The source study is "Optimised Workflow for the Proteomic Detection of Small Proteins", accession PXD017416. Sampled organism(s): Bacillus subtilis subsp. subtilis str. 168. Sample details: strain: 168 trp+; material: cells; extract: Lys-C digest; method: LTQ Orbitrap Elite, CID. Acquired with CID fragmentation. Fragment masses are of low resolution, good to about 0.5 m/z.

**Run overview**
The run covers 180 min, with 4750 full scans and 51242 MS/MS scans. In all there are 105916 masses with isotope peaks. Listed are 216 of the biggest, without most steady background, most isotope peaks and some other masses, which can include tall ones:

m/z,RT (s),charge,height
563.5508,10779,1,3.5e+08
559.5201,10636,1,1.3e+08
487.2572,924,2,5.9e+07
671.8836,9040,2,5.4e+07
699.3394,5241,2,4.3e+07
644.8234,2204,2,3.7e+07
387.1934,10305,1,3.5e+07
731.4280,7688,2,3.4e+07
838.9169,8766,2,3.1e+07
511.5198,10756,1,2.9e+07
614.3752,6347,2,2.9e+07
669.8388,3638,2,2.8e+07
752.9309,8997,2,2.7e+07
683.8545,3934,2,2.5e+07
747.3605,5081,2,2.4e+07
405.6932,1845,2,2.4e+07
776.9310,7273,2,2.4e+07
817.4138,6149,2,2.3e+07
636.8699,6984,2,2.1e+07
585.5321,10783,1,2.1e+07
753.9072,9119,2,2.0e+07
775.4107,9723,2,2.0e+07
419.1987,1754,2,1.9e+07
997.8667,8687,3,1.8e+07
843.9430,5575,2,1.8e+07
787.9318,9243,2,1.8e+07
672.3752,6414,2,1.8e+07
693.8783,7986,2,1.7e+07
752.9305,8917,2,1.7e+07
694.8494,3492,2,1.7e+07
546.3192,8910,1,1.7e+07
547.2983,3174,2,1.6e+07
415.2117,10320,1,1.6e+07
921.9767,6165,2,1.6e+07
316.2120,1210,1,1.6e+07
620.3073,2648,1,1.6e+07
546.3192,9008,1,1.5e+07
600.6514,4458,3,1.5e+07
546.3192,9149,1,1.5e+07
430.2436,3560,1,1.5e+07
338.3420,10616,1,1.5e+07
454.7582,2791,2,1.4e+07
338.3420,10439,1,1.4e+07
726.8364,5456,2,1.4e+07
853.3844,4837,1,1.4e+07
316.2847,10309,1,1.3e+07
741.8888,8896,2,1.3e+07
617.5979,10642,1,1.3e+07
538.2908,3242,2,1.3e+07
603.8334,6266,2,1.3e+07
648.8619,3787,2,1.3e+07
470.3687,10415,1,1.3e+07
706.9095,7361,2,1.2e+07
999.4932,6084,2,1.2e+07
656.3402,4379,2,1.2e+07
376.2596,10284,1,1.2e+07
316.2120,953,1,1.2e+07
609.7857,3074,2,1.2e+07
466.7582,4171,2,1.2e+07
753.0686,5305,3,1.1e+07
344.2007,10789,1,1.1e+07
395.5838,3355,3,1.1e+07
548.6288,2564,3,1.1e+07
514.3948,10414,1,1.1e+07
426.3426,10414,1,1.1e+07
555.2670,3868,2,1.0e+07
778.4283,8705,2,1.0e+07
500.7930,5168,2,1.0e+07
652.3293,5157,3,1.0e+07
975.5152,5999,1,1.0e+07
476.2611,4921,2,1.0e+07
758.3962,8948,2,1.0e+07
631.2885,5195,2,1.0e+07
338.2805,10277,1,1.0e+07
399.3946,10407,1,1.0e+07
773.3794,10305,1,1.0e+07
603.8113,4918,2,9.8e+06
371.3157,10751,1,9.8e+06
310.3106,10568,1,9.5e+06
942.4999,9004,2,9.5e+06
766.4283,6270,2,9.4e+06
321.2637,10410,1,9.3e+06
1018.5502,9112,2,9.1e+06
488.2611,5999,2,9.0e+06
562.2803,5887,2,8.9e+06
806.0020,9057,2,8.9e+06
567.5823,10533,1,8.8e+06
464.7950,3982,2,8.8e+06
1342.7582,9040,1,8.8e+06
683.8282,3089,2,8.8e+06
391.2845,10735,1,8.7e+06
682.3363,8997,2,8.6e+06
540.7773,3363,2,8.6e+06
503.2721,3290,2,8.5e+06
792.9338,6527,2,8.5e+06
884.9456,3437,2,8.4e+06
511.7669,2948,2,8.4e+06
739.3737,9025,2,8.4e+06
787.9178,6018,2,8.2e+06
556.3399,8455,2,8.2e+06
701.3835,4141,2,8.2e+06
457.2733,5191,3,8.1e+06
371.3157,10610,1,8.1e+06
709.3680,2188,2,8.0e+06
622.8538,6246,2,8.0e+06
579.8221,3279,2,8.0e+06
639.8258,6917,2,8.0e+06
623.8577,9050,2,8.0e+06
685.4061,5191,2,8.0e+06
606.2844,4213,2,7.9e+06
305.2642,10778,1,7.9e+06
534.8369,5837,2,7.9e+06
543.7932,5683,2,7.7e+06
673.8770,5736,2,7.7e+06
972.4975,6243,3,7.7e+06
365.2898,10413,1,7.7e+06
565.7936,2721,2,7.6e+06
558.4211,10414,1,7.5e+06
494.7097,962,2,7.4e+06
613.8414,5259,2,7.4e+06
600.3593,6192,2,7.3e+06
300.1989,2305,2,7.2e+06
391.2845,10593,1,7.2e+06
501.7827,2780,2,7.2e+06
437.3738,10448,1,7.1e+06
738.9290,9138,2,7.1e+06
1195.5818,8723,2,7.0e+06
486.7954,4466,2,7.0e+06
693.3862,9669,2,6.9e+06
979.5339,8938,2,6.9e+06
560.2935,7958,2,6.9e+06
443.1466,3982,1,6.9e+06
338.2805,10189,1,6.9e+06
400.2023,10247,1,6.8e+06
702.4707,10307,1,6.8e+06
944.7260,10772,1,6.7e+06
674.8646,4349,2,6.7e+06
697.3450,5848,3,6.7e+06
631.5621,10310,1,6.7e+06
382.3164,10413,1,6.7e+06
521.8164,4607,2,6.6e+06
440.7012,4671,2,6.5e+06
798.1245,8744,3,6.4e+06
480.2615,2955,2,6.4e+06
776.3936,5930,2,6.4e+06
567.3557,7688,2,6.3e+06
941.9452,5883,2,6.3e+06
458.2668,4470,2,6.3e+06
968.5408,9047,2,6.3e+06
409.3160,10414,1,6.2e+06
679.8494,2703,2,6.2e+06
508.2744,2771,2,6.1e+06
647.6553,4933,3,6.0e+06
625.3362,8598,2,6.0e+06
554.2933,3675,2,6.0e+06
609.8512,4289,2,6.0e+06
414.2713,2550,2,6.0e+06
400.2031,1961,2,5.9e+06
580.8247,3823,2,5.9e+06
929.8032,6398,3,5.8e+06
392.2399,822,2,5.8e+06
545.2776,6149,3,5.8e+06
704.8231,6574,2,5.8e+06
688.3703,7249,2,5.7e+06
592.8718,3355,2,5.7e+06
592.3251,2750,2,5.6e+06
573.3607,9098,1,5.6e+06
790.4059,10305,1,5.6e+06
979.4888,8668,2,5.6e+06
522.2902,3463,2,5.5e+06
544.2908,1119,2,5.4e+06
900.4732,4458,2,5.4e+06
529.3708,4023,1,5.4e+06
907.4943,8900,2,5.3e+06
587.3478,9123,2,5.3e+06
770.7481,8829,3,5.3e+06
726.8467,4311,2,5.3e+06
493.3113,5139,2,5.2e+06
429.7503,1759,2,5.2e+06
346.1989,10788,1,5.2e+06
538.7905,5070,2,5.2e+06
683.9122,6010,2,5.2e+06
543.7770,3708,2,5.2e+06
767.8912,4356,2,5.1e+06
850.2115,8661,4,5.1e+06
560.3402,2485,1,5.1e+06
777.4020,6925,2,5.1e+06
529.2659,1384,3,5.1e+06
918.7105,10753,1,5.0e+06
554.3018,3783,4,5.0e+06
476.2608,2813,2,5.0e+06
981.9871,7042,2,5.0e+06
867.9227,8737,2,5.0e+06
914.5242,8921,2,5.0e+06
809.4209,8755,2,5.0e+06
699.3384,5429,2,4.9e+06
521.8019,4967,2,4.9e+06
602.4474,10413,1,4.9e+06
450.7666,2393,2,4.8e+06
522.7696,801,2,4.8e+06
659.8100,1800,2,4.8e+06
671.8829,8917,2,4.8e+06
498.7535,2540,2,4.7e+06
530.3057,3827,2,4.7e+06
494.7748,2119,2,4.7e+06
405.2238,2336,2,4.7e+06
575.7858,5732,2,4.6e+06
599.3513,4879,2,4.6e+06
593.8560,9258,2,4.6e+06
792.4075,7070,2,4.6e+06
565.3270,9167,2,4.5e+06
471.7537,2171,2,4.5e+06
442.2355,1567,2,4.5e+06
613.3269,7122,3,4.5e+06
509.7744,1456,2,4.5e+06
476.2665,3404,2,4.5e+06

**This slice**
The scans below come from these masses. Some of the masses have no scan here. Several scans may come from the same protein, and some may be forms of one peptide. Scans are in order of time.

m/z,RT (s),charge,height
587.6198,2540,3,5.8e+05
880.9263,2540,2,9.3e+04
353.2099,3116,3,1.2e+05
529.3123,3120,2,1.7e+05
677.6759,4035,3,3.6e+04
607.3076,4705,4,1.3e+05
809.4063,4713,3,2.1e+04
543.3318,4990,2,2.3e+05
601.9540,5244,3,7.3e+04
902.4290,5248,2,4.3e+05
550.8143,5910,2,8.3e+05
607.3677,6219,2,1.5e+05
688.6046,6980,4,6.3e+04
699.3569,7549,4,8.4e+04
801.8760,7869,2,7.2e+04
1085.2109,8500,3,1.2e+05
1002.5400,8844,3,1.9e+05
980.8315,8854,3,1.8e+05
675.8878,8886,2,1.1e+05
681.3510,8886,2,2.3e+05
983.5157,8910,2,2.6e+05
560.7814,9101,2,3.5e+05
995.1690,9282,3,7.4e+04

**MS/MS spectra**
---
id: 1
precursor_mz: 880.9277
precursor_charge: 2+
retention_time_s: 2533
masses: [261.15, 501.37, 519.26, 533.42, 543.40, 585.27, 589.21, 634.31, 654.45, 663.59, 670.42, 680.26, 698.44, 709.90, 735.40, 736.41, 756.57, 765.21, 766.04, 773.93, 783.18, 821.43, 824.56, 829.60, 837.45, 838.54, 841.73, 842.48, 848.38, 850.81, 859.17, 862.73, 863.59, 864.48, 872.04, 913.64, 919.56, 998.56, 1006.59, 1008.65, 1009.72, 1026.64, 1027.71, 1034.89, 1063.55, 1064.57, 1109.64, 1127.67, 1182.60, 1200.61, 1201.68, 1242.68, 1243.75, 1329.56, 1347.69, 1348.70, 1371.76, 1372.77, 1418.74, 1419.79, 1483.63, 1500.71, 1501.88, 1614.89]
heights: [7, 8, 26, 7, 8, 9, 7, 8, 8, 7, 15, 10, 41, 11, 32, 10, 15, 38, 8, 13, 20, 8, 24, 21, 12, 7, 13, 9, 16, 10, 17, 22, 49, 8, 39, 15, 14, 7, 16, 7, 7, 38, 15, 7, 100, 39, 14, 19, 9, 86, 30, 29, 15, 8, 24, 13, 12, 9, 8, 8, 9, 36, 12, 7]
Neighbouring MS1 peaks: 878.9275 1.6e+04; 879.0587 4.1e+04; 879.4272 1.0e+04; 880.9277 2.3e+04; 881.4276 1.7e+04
Sequences that fit:
  LTQAFHGSAITDEENK [99%]
Fragment ions: y2 at 261.15, y4-H2O at 501.37, y4 at 519.26, a5 at 533.42, b5-H2O at 543.40, y5 at 634.31, a6 at 670.42, b6 at 698.44, y13(2+) at 709.90, y6 at 735.40, y6 isotope at 736.41, y14(2+) at 773.93, y15(2+) or b8-H2O at 824.56, y7 at 848.38, precursor-H2O(2+) at 872.04, b9 at 913.64, y8 at 919.56, a10 at 998.56, y9 at 1006.59, b10-H2O at 1008.65, b10-NH3 at 1009.72, b10 at 1026.64, b10 isotope at 1027.71, y10 at 1063.55, y10 isotope at 1064.57, b11-H2O at 1109.64, b11 at 1127.67, y11-H2O at 1182.60, y11 at 1200.61, y11 isotope at 1201.68, b12 at 1242.68, b12 isotope at 1243.75, y12-H2O at 1329.56, y12 at 1347.69, y12 isotope at 1348.70, b13 at 1371.76, b13 isotope at 1372.77, y13 at 1418.74, y13 isotope at 1419.79, b14 at 1500.71, b14 isotope at 1501.88, b15 at 1614.89

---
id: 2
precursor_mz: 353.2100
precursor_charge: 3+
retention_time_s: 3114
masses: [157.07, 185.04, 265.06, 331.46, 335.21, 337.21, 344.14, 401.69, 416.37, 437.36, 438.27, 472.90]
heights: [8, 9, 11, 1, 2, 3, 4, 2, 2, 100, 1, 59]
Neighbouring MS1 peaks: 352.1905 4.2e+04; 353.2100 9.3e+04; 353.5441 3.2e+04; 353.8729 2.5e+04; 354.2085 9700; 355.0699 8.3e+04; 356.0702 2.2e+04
Sequences that fit:
  LAAEWLRAK [99%]
Fragment ions: a2 at 157.07, b2 at 185.04, y5(2+) at 337.21, y7(2+) at 437.36, y8(2+) at 472.90

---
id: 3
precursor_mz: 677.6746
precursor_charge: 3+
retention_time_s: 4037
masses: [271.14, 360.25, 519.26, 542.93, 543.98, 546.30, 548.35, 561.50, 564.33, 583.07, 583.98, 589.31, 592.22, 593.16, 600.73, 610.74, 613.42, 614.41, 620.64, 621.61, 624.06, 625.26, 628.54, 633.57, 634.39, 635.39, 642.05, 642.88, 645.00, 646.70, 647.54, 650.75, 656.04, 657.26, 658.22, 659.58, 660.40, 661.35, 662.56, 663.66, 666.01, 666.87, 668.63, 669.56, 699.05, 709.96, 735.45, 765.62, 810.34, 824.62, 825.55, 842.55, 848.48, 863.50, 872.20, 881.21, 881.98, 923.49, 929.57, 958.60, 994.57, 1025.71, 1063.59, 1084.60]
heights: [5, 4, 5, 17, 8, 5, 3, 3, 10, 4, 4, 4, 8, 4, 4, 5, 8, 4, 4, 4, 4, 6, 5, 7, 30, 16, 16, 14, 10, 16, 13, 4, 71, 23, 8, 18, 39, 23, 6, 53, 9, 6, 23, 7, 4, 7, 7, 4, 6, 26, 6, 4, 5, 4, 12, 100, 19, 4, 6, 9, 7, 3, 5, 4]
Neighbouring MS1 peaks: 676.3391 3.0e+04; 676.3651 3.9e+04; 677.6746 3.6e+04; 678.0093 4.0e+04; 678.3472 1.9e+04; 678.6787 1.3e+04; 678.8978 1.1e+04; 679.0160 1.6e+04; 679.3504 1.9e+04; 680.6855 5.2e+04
Against scan 1, the neutral mass is about 270.16 Da heavier. Recurring here: that scan's y4, y5, y6, y7, y10 and y13(2+).
Sequences that fit:
  (carb)-VKLTQAFHGSAITDEENK [75%]
  VK(carb)LTQAFHGSAITDEENK [10%]
Same sequence; the site is what is uncertain.
Fragment ions (top candidate): b2 at 271.14, y4 at 519.26, y11(2+) at 600.73, b5 at 613.42, b5 isotope at 614.41, y5 at 634.39, y5 isotope at 635.39, y13(2+) at 709.96, y6 at 735.45, y15(2+) at 824.62, y7 at 848.48, y16(2+) at 881.21, b9 at 1025.71, y10 at 1063.59

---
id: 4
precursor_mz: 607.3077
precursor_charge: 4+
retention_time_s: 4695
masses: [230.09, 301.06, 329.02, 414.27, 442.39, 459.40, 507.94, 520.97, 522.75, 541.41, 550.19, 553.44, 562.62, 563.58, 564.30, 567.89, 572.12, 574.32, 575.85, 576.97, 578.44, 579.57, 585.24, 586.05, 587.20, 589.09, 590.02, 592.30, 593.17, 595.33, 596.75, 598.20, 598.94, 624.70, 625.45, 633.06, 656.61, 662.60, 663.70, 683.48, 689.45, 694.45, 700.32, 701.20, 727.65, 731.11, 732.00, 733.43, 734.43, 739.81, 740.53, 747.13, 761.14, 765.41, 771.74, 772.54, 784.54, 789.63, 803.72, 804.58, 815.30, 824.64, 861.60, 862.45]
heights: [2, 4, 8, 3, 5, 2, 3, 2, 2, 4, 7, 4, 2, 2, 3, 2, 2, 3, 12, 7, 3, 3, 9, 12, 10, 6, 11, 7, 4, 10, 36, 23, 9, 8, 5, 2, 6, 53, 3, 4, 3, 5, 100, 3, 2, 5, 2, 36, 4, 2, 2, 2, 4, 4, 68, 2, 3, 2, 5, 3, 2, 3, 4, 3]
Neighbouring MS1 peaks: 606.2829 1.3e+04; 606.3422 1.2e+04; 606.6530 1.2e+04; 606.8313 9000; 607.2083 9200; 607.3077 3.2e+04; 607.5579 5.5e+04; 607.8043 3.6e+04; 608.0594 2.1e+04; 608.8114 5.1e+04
Sequences that fit:
  (carb)-ADVILLTHGHNDHVGDTEQIAK [75%]
Fragment ions: b2 at 230.09, b3 at 329.02, y4 at 459.40, b11-H2O(2+) at 598.94, y17(3+) at 624.70, y18(3+) at 662.60, y6 at 689.45, y19(3+) at 700.32, y20(3+) at 733.43, y21(3+) at 771.74

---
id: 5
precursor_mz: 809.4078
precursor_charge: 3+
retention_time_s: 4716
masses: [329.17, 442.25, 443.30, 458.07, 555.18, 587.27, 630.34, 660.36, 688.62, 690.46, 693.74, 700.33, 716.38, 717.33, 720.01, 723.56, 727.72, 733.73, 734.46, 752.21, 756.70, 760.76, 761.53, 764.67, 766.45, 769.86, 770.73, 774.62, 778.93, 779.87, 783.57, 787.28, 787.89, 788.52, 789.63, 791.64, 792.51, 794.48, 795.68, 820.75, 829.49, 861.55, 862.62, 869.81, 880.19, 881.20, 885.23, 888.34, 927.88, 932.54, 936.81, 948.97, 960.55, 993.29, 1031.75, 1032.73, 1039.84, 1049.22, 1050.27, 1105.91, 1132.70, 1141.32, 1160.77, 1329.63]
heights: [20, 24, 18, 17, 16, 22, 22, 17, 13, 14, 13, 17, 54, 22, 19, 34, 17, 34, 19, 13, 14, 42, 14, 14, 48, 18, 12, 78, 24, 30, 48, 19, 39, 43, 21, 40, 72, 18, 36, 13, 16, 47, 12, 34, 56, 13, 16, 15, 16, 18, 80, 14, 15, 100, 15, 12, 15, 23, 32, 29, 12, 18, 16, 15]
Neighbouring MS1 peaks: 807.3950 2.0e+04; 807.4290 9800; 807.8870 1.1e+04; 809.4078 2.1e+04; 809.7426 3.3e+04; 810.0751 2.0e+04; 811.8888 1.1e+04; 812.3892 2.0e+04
Sequences that fit:
  (carb)-ADVILLTHGHNDHVGDTEQIAK [35%]
Fragment ions: b3 at 329.17, b4 at 442.25, b5 at 555.18, y16(3+) at 587.27, y19(3+) at 700.33, b13(2+) at 733.73, y14(2+) or b21(3+) at 760.76, b14-H2O(2+) at 774.62, b14(2+) at 783.57, y15(2+) at 829.49, y8 at 861.55, y8 isotope at 862.62, b16(2+) at 869.81, y16(2+) at 880.19, y17(2+) at 936.81, y9 at 960.55, y18(2+) at 993.29, b12 at 1329.63

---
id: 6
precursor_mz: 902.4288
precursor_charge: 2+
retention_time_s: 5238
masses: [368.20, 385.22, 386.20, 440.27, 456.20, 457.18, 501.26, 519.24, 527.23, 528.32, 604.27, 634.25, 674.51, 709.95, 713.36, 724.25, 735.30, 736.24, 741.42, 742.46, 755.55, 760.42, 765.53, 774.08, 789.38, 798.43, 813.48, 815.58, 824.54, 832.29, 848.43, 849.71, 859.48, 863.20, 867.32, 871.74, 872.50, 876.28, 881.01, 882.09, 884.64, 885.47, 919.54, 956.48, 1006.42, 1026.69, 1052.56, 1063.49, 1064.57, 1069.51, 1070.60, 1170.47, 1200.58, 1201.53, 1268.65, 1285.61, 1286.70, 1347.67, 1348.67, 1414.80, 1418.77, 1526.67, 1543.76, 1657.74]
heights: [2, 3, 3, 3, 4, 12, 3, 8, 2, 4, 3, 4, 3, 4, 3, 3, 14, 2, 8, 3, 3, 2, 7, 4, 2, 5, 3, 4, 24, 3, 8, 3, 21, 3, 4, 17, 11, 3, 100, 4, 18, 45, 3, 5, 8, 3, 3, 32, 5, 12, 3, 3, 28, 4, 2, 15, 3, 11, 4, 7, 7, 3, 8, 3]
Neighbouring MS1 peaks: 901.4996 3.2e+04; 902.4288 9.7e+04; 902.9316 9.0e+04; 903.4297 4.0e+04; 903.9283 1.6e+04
Relative to scan 1, the neutral mass is about 43.00 Da heavier. The peaks in common include scan 1's y8, y9, y10, y11, y12, y13, y13(2+) and y14(2+). Moved by the same mass: that scan's b6 to 741.42, b9 to 956.48, b10 to 1069.51, b12 to 1285.61, b13 to 1414.80.
Sequences that fit:
  (carb)-LTQAFHGSAITDEENK [90%]
Fragment ions: b3-H2O at 368.20, b3 at 386.20, b4-NH3 at 440.27, b4 at 457.18, y4-H2O at 501.26, y4 at 519.24, b5 at 604.27, y5 at 634.25, y12(2+) at 674.51, y13(2+) at 709.95, a6 at 713.36, y6 at 735.30, y6 isotope at 736.24, b6 at 741.42, b6 isotope at 742.46, y14(2+) at 774.08, b7 at 798.43, y15(2+) at 824.54, y7 at 848.43, b8 at 885.47, y8 at 919.54, b9 at 956.48, y9 at 1006.42, b10-NH3 at 1052.56, y10 at 1063.49, y10 isotope at 1064.57, b10 at 1069.51, b10 isotope at 1070.60, y11 at 1200.58, y11 isotope at 1201.53, b12-NH3 at 1268.65, b12 at 1285.61, b12 isotope at 1286.70, y12 at 1347.67, y12 isotope at 1348.67, b13 at 1414.80, y13 at 1418.77, b14-NH3 at 1526.67, b14 at 1543.76, b15 at 1657.74

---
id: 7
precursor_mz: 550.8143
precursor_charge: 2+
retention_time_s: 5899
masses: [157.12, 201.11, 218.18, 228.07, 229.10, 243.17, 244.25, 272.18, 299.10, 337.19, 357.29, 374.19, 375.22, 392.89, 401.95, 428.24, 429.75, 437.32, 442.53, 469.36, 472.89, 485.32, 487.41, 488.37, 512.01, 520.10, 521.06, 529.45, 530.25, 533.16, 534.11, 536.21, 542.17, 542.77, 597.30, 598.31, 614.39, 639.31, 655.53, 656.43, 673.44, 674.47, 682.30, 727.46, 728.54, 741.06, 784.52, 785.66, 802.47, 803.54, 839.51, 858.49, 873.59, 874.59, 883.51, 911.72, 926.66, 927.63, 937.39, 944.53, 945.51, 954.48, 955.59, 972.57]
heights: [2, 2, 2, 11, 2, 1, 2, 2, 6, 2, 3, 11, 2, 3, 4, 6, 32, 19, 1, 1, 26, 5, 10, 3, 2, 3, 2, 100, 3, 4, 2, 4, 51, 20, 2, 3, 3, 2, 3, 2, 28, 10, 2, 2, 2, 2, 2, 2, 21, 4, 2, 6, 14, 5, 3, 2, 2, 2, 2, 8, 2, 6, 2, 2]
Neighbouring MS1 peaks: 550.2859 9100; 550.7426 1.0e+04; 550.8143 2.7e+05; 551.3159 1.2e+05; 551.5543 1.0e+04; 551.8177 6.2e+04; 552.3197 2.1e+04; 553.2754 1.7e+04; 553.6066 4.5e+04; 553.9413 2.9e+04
Relative to scan 2, the neutral mass is about 43.01 Da heavier. Recurring here: that scan's y5(2+), y7(2+) and y8(2+). Shifted by that mass: that scan's b2 to 228.07.
Sequences that fit:
  (carb)-LAAEWLRAK [90%]
Fragment ions: b1 at 157.12, b2 at 228.07, b3 at 299.10, y5(2+) at 337.19, y3-NH3 at 357.29, y3 at 374.19, y3 isotope at 375.22, y6(2+) at 401.95, b4 at 428.24, y7(2+) at 437.32, y8(2+) at 472.89, y4 at 487.41, y4 isotope at 488.37, precursor-H2O(2+) at 542.17, precursor-NH3(2+) at 542.77, b5 at 614.39, y5 at 673.44, y5 isotope at 674.47, b6 at 727.46, y6 at 802.47, y6 isotope at 803.54, y7 at 873.59, y7 isotope at 874.59, b7 at 883.51, y8 at 944.53, y8 isotope at 945.51, b8 at 954.48, b8 isotope at 955.59

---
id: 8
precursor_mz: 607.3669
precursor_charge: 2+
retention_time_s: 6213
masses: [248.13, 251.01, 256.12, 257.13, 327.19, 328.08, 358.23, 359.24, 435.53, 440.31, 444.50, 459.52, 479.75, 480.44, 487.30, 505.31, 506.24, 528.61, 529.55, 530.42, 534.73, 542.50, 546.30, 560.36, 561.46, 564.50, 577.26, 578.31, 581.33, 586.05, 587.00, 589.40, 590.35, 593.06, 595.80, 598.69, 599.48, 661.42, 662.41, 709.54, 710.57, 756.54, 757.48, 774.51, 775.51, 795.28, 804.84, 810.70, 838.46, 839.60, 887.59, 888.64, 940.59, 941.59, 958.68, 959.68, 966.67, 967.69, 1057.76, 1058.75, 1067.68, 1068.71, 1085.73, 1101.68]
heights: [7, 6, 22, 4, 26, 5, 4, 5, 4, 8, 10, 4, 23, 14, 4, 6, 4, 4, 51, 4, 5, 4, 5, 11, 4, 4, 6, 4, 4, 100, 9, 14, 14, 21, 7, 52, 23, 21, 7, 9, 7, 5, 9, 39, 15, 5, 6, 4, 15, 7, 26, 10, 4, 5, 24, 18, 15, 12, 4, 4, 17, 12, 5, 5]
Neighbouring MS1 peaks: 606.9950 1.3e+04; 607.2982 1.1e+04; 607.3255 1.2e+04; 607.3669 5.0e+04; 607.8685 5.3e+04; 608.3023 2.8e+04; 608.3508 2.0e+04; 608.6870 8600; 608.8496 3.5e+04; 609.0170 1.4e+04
Sequences that fit:
  (carb)-IVAILREQTK [90%]
Fragment ions: y2 at 248.13, b2 at 256.12, b3 at 327.19, y3-H2O at 358.23, y3-NH3 at 359.24, b4 at 440.31, y7(2+) at 444.50, y8(2+) at 479.75, y4-H2O at 487.30, y4 at 505.31, y9(2+) at 529.55, precursor-H2O(2+) at 598.69, y5 at 661.42, y5 isotope at 662.41, b6 at 709.54, y6-H2O at 756.54, y6-NH3 at 757.48, y6 at 774.51, y6 isotope at 775.51, b7 at 838.46, b7 isotope at 839.60, y7 at 887.59, y7 isotope at 888.64, y8-H2O at 940.59, y8-NH3 at 941.59, y8 at 958.68, y8 isotope at 959.68, b8 at 966.67, b8 isotope at 967.69, y9 at 1057.76, b9 at 1067.68, b9 isotope at 1068.71

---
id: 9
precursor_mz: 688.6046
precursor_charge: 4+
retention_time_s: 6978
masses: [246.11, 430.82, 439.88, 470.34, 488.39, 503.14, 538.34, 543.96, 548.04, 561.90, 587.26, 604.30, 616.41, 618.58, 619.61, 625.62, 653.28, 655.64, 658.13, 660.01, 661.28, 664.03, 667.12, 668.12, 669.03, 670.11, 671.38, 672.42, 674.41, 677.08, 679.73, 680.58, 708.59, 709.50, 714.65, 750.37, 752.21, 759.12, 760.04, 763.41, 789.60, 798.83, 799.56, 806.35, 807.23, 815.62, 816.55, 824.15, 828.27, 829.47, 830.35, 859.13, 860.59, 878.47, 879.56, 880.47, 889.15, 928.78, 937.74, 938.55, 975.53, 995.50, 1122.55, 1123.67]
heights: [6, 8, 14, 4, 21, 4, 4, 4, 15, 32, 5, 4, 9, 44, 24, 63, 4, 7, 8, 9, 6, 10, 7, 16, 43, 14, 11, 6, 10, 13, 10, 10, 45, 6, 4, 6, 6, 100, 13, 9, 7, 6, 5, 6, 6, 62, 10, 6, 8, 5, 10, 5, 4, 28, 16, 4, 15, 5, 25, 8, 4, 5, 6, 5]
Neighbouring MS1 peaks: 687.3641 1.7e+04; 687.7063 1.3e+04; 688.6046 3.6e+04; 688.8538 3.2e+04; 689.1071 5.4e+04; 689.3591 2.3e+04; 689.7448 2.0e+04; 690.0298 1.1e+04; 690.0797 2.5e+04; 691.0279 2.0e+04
Sequences that fit:
  DHHIIFDPFLTGNSLTDIKPEDVK [99%]
Fragment ions: y2 at 246.11, b7(2+) at 439.88, b8(2+) at 488.39, b4 at 503.14, b9(2+) at 561.90, y5 at 587.26, b5 at 616.41, b10(2+) at 618.58, y17(3+) at 625.62, y18(3+) at 664.03, b11(2+) at 669.03, y12(2+) or b18(3+) at 679.73, y13(2+) at 708.59, y14(2+) at 759.12, b6 at 763.41, y15(2+) at 815.62, b7 at 878.47, b7 isotope at 879.56, y16(2+) at 889.15, y17(2+) at 937.74, b8 at 975.53, b9 at 1122.55, b9 isotope at 1123.67

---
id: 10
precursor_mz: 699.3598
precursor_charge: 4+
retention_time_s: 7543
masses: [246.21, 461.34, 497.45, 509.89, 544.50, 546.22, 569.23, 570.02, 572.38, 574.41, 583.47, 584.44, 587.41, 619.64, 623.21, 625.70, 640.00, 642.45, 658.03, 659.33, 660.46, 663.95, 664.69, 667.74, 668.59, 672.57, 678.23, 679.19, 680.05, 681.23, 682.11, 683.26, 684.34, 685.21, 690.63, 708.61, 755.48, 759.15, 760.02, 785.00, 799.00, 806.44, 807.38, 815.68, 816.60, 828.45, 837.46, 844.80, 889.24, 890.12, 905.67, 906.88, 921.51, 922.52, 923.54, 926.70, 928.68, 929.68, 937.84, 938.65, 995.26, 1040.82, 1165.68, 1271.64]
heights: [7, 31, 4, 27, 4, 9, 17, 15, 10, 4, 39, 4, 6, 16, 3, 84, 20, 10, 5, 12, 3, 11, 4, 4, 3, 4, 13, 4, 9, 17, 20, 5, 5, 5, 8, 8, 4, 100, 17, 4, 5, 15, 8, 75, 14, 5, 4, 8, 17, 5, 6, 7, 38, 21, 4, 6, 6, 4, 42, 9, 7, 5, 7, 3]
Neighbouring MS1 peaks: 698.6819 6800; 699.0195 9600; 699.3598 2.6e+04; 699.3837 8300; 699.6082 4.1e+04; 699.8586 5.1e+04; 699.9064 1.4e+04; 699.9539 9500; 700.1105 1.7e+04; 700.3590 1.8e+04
Against scan 9, this peptide measures about 43.02 Da heavier. The peaks in common include scan 9's y5, y13(2+), y14(2+), y15(2+), y16(2+), y17(2+), y17(3+) and y18(3+). Shifted by that mass, divided by the ion's charge: scan 9's b4 to 546.22, b5 to 659.33, b6 to 806.44, b7 to 921.51, b7(2+) to 461.34.
Sequences that fit:
  (carb)-DHHIIFDPFLTGNSLTDIKPEDVK [80%]
Fragment ions: y2 at 246.21, b7(2+) at 461.34, b8(2+) at 509.89, b4 at 546.22, y5-H2O at 569.23, b9(2+) at 583.47, y5 at 587.41, y17(3+) at 625.70, b10(2+) at 640.00, b5 at 659.33, b5 isotope at 660.46, y18(3+) at 663.95, y12(2+) at 680.05, b11(2+) at 690.63, y13(2+) at 708.61, y14(2+) at 759.15, b6 at 806.44, b6 isotope at 807.38, y15(2+) at 815.68, y7 at 828.45, y16(2+) at 889.24, b7 at 921.51, b7 isotope at 922.52, y17(2+) at 937.84, y18(2+) at 995.26, b18(2+) at 1040.82, b9 at 1165.68

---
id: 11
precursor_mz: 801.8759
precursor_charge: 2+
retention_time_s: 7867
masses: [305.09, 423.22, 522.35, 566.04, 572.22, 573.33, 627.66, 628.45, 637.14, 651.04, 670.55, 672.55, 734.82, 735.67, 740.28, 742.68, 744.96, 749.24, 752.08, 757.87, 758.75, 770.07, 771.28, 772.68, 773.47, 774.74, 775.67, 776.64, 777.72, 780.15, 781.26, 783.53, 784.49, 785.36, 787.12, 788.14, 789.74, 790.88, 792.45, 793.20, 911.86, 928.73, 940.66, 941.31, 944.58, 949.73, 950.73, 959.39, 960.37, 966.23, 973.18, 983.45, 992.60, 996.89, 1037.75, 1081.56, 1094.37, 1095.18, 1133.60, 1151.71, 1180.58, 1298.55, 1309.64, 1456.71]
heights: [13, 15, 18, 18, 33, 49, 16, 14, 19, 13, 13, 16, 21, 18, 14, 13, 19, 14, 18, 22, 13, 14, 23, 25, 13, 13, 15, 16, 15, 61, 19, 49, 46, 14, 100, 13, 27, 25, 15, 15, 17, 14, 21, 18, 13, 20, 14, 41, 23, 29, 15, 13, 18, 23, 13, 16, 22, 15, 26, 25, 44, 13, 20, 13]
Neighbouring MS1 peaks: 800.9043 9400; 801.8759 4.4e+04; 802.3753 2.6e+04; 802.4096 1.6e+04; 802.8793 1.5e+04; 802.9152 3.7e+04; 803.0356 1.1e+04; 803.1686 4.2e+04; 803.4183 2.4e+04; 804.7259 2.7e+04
Sequences that fit: unassigned

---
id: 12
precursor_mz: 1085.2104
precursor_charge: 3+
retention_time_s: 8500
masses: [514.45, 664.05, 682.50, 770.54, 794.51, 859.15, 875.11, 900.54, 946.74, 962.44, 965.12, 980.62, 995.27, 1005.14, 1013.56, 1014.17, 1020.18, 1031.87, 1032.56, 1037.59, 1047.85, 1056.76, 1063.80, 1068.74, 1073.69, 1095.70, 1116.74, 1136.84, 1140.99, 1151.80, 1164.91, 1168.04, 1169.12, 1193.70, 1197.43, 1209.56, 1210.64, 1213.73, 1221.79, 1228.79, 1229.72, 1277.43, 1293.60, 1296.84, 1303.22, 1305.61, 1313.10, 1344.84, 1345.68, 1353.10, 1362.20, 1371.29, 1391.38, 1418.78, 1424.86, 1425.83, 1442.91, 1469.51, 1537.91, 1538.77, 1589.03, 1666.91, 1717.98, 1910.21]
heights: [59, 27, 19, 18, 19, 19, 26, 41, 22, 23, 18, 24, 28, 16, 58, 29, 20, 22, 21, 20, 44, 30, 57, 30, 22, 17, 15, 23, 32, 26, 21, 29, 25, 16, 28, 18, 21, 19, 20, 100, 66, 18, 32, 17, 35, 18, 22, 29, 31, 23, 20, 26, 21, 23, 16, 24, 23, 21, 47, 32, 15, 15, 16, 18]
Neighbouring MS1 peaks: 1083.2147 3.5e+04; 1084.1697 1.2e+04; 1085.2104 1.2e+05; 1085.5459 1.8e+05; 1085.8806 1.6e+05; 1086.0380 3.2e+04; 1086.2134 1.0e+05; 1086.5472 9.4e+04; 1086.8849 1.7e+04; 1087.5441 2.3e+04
Sequences that fit:
  (carb)-QVVPVHYNTFPVIEQDPEAFADSLPGGVGK [40%]
Fragment ions: y6 at 514.45, y16(2+) at 794.51, y17(2+) at 859.15, y10 at 900.54, b16-H2O(2+) at 946.74, y27(3+) at 962.44, y19(2+) at 965.12, b8 at 980.62, b17-H2O(2+) or y28(3+) at 995.27, y20(2+) at 1013.56, y11 at 1047.85, b18(2+) at 1068.74, b10-H2O at 1210.64, b10 at 1228.79, b10 isotope at 1229.72, y14 at 1344.84, b12 at 1424.86, y27(2+) at 1442.91, b13 at 1537.91, b13 isotope at 1538.77, b14 at 1666.91, b16 at 1910.21

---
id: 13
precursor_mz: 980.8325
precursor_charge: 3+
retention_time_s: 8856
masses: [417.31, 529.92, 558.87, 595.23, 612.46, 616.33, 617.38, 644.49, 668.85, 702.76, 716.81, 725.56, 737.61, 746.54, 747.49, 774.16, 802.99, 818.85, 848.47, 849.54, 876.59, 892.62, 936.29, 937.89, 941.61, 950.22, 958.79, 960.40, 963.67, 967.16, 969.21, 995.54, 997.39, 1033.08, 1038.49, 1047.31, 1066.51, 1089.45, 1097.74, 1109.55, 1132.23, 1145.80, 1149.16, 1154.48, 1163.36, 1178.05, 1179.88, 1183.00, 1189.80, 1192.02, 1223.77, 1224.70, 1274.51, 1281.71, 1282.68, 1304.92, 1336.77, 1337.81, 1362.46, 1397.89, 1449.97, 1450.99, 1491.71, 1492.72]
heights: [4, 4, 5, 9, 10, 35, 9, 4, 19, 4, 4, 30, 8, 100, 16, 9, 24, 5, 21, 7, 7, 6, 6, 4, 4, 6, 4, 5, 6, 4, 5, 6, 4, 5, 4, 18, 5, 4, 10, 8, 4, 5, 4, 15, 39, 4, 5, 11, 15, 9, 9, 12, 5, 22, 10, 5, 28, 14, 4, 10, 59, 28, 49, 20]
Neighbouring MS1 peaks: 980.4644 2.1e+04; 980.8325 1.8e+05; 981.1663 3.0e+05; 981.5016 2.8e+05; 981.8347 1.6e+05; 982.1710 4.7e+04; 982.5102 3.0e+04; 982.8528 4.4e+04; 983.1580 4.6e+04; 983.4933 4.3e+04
Sequences that fit:
  LIGELNHIDLAFLPIGDNFTMGPEDAK [99%]
Fragment ions: a6 at 612.46, y6 at 616.33, y6 isotope at 617.38, b12(2+) at 668.85, b13(2+) at 725.56, y14-H2O(2+) at 737.61, y14(2+) at 746.54, y7 at 747.49, b14(2+) at 774.16, y15(2+) at 802.99, y8 at 848.47, y8 isotope at 849.54, y16(2+) at 876.59, y9 at 995.54, b19(2+) at 1047.31, b20(2+) at 1097.74, y10 at 1109.55, b21-H2O(2+) at 1154.48, b21(2+) at 1163.36, b22-H2O(2+) at 1183.00, b11 at 1189.80, b22(2+) at 1192.02, y11 at 1224.70, y12 at 1281.71, y12 isotope at 1282.68, b24(2+) at 1304.92, b12 at 1336.77, b12 isotope at 1337.81, b25(2+) at 1362.46, b26(2+) at 1397.89, b13 at 1449.97, b13 isotope at 1450.99, y14 at 1491.71, y14 isotope at 1492.72

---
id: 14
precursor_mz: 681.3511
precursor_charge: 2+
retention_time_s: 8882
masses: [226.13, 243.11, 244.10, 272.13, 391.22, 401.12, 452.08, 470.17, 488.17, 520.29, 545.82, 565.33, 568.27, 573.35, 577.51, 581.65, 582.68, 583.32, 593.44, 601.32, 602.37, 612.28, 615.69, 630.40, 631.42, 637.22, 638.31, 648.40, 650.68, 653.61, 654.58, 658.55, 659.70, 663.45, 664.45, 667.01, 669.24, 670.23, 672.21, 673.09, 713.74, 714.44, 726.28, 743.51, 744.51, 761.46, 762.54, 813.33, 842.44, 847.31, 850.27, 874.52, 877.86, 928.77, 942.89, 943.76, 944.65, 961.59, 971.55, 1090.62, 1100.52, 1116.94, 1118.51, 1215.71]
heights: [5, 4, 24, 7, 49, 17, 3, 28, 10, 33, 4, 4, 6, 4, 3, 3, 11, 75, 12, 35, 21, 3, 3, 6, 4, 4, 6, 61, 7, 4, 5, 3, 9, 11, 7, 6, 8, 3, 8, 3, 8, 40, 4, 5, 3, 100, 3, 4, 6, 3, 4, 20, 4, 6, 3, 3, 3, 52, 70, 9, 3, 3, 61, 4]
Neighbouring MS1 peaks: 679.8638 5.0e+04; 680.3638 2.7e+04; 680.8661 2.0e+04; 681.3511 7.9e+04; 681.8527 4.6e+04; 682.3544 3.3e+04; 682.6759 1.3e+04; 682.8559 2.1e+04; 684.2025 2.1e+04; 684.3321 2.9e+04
Sequences that fit:
  (carb)-DLESIIQEFPK [90%]
Fragment ions: y2-H2O at 226.13, y2 or a2 at 244.10, b2 at 272.13, y3 at 391.22, b3 at 401.12, b4-H2O at 470.17, b4 at 488.17, y4 at 520.29, y9(2+) at 545.82, a5 at 573.35, b5-H2O at 583.32, y10-H2O(2+) at 593.44, b5 at 601.32, y5-H2O at 630.40, y5 at 648.40, precursor-H2O(2+) at 672.21, b6 at 714.44, y6-H2O at 743.51, y6 at 761.46, y6 isotope at 762.54, b7 at 842.44, y7 at 874.52, y8 at 961.59, b8 at 971.55, y9 at 1090.62, b9-H2O at 1100.52, b9 at 1118.51, b10 at 1215.71

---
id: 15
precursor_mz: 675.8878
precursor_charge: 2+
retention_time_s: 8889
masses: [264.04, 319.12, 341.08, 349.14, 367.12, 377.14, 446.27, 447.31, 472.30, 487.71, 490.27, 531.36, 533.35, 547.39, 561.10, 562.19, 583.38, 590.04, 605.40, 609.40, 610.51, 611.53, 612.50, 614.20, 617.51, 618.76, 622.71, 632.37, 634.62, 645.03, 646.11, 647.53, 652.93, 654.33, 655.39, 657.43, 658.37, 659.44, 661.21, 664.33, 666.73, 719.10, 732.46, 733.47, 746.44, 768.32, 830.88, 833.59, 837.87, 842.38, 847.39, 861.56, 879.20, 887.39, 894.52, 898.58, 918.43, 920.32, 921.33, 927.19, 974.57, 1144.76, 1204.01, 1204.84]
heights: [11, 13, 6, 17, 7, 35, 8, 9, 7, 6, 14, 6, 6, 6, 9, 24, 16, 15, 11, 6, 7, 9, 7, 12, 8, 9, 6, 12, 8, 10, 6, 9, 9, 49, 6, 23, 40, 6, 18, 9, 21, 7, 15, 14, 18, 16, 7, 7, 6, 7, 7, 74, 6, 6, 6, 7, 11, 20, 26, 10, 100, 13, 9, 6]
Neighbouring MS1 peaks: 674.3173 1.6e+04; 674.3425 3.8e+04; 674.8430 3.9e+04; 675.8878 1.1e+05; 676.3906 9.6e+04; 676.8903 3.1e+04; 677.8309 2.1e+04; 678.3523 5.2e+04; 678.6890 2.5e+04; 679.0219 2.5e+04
Sequences that fit:
  (carb)-YGIIDYPILLK [85%]
Fragment ions: b2 at 264.04, a3 at 349.14, b3 at 377.14, b4-H2O at 472.30, y8(2+) at 487.71, b4 at 490.27, y5 at 583.38, b5 at 605.40, precursor-H2O(2+) at 666.73, y6 at 746.44, b6 at 768.32, b7-H2O at 847.39, y7 at 861.56, y8 at 974.57, y10 at 1144.76

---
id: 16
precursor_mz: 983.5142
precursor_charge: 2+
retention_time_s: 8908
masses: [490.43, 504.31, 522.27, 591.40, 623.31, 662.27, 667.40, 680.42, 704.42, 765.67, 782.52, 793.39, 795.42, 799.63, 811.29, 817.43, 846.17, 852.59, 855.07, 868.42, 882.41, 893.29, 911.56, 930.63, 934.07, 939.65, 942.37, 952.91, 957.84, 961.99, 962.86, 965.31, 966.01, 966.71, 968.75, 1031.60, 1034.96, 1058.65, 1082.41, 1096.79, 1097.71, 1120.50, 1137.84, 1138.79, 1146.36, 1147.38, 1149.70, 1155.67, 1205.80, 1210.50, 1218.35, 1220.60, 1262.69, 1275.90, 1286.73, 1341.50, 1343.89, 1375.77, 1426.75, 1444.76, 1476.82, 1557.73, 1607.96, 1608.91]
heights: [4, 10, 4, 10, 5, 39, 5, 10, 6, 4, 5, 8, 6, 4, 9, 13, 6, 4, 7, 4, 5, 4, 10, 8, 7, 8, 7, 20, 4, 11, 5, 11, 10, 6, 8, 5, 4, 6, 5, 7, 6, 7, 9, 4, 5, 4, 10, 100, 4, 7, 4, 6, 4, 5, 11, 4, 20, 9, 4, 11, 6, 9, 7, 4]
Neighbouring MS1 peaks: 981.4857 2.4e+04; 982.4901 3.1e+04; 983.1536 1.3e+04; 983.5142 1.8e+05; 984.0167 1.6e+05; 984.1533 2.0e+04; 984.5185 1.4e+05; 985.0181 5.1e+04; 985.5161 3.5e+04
Sequences that fit:
  (carb)-TITYTGMPAGILLTVEDK [90%]
Fragment ions: y4 at 490.43, b4-H2O at 504.31, b4 at 522.27, y5 at 591.40, b5 at 623.31, b6-H2O at 662.27, b6 at 680.42, y6 at 704.42, b7-H2O at 793.39, y7-H2O at 799.63, b7 at 811.29, y7 at 817.43, y16(2+) at 855.07, y17(2+) at 911.56, y8 at 930.63, y10 at 1058.65, y11-H2O at 1137.84, b11 at 1149.70, y11 at 1155.67, b12 at 1262.69, y12 at 1286.73, y13 at 1343.89, b13 at 1375.77, y14-H2O at 1426.75, y14 at 1444.76, b14 at 1476.82, b15-H2O at 1557.73, y15 at 1607.96, y15 isotope at 1608.91

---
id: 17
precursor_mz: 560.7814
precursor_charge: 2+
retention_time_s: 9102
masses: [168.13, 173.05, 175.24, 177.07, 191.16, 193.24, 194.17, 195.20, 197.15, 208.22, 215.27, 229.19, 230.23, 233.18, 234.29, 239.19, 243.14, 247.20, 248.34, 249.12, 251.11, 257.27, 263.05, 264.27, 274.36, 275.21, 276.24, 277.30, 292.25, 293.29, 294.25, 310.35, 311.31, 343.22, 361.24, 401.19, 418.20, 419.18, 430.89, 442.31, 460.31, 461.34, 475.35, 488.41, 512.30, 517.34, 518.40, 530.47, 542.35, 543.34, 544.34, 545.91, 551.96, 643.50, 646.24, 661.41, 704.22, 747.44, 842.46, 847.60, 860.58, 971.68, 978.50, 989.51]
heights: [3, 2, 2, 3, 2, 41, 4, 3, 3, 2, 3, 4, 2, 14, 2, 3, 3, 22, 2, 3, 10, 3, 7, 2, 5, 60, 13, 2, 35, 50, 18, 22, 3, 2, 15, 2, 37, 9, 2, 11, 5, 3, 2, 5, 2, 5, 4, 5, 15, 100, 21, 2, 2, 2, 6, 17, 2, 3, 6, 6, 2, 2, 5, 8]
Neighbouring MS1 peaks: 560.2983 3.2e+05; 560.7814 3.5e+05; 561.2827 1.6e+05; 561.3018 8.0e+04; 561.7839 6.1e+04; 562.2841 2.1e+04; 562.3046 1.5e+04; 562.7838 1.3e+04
Sequences that fit:
  (carb)-VMSVGETIEL [35%]
Fragment ions: y2-H2O at 243.14, b3-H2O at 343.22, b3 at 361.24, b4-H2O at 442.31, b4 at 460.31, y4 at 475.35, b5 at 517.34, precursor-H2O(2+) at 551.96, b6 at 646.24, y6 at 661.41, b7 at 747.44, b8-H2O at 842.46, y8 at 847.60, y9 at 978.50, b9 at 989.51

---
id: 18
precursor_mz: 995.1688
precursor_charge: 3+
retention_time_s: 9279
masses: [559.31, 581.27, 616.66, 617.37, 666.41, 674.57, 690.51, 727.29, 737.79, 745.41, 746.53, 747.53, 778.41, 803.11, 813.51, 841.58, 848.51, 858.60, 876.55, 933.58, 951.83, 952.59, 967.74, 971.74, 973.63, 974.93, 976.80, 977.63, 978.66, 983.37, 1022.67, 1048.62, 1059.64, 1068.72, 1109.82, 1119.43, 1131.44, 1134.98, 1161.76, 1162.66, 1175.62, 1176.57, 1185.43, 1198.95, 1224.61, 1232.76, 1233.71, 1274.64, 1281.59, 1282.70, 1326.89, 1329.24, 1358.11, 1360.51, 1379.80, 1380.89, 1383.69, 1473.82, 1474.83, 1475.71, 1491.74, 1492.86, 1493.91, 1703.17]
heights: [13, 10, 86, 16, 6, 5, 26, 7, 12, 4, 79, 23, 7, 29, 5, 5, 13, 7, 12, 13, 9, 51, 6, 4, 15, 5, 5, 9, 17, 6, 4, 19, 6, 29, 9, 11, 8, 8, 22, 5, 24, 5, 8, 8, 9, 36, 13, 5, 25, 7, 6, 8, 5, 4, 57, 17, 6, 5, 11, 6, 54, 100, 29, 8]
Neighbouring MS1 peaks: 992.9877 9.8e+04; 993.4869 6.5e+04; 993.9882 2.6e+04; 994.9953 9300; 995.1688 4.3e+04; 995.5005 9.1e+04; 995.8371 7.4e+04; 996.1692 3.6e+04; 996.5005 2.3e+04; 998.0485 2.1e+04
Compared with scan 13, the neutral mass is about 43.01 Da heavier. The peaks in common include that scan's y8, y11, y12, y14, y14(2+), y15(2+) and y16(2+). Moved by the same mass, divided by the ion's charge: that scan's b11 to 1232.76, b12 to 1379.80, b12(2+) to 690.51, b13 to 1492.86, b19(2+) to 1068.72.
Sequences that fit:
  (carb)-LIGELNHIDLAFLPIGDNFTMGPEDAK [60%]
Fragment ions: y5 at 559.31, b10(2+) at 581.27, b6-NH3 at 666.41, b12(2+) at 690.51, y14(2+) at 746.53, y15(2+) at 803.11, y8 at 848.51, y16(2+) at 876.55, b8 at 933.58, b9 at 1048.62, b19-H2O(2+) at 1059.64, b19(2+) at 1068.72, b20(2+) at 1119.43, b10 at 1161.76, b10 isotope at 1162.66, b21-H2O(2+) at 1175.62, y11 at 1224.61, b11 at 1232.76, b11 isotope at 1233.71, y12 at 1281.59, y12 isotope at 1282.70, y24(2+) at 1329.24, b12 at 1379.80, b12 isotope at 1380.89, b25(2+) at 1383.69, y14-H2O at 1473.82, b13-H2O at 1474.83, b13-H2O isotope at 1475.71, y14 at 1491.74, b13 at 1492.86, b13 isotope at 1493.91, b15 at 1703.17

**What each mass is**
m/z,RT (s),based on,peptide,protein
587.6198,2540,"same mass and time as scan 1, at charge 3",LTQAFHGSAITDEENK,ytkL
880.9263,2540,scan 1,LTQAFHGSAITDEENK,ytkL
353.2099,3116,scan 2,LAAEWLRAK,ytkL
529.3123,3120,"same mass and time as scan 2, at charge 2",LAAEWLRAK,ytkL
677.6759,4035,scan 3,(carb)-VKLTQAFHGSAITDEENK (site uncertain),ytkL
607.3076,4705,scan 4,(carb)-ADVILLTHGHNDHVGDTEQIAK (uncertain),"ytkL, if the peptide is right"
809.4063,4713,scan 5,(carb)-ADVILLTHGHNDHVGDTEQIAK (only a guess),"ytkL, if the peptide is right"
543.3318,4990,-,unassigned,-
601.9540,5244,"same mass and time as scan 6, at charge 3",(carb)-LTQAFHGSAITDEENK,ytkL
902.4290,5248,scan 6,(carb)-LTQAFHGSAITDEENK,ytkL
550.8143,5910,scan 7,(carb)-LAAEWLRAK,ytkL
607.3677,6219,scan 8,(carb)-IVAILREQTK,yokE
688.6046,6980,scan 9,DHHIIFDPFLTGNSLTDIKPEDVK,ytkL
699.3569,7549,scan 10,(carb)-DHHIIFDPFLTGNSLTDIKPEDVK (uncertain),"ytkL, if the peptide is right"
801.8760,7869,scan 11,unassigned,-
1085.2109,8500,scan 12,(carb)-QVVPVHYNTFPVIEQDPEAFADSLPGGVGK (only a guess),"ytkL, if the peptide is right"
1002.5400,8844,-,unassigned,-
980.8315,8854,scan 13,LIGELNHIDLAFLPIGDNFTMGPEDAK,ytkL
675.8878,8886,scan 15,(carb)-YGIIDYPILLK,yokE
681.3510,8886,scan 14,(carb)-DLESIIQEFPK,yokE
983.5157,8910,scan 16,(carb)-TITYTGMPAGILLTVEDK,ytkL
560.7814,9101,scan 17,(carb)-VMSVGETIEL (only a guess),"ytkL, if the peptide is right"
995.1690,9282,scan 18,(carb)-LIGELNHIDLAFLPIGDNFTMGPEDAK (uncertain),"ytkL, if the peptide is right"

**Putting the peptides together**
- Scans 1, 2, 3, 6, 7, 9, 13 and 16: 6 peptides of UPF0173 metal-dependent hydrolase YtkL (ytkL, Q795U4). These scans cover residues 17-40, 101-136 and 152-187 of its 227 residues. Scans 4, 5, 10, 12, 17 and 18 may belong here too.
- Scans 8, 14 and 15: 3 peptides of SPbeta prophage-derived uncharacterized protein YokE (yokE, O32002). These scans cover residues 12-33 and 151-160 of its 160 residues.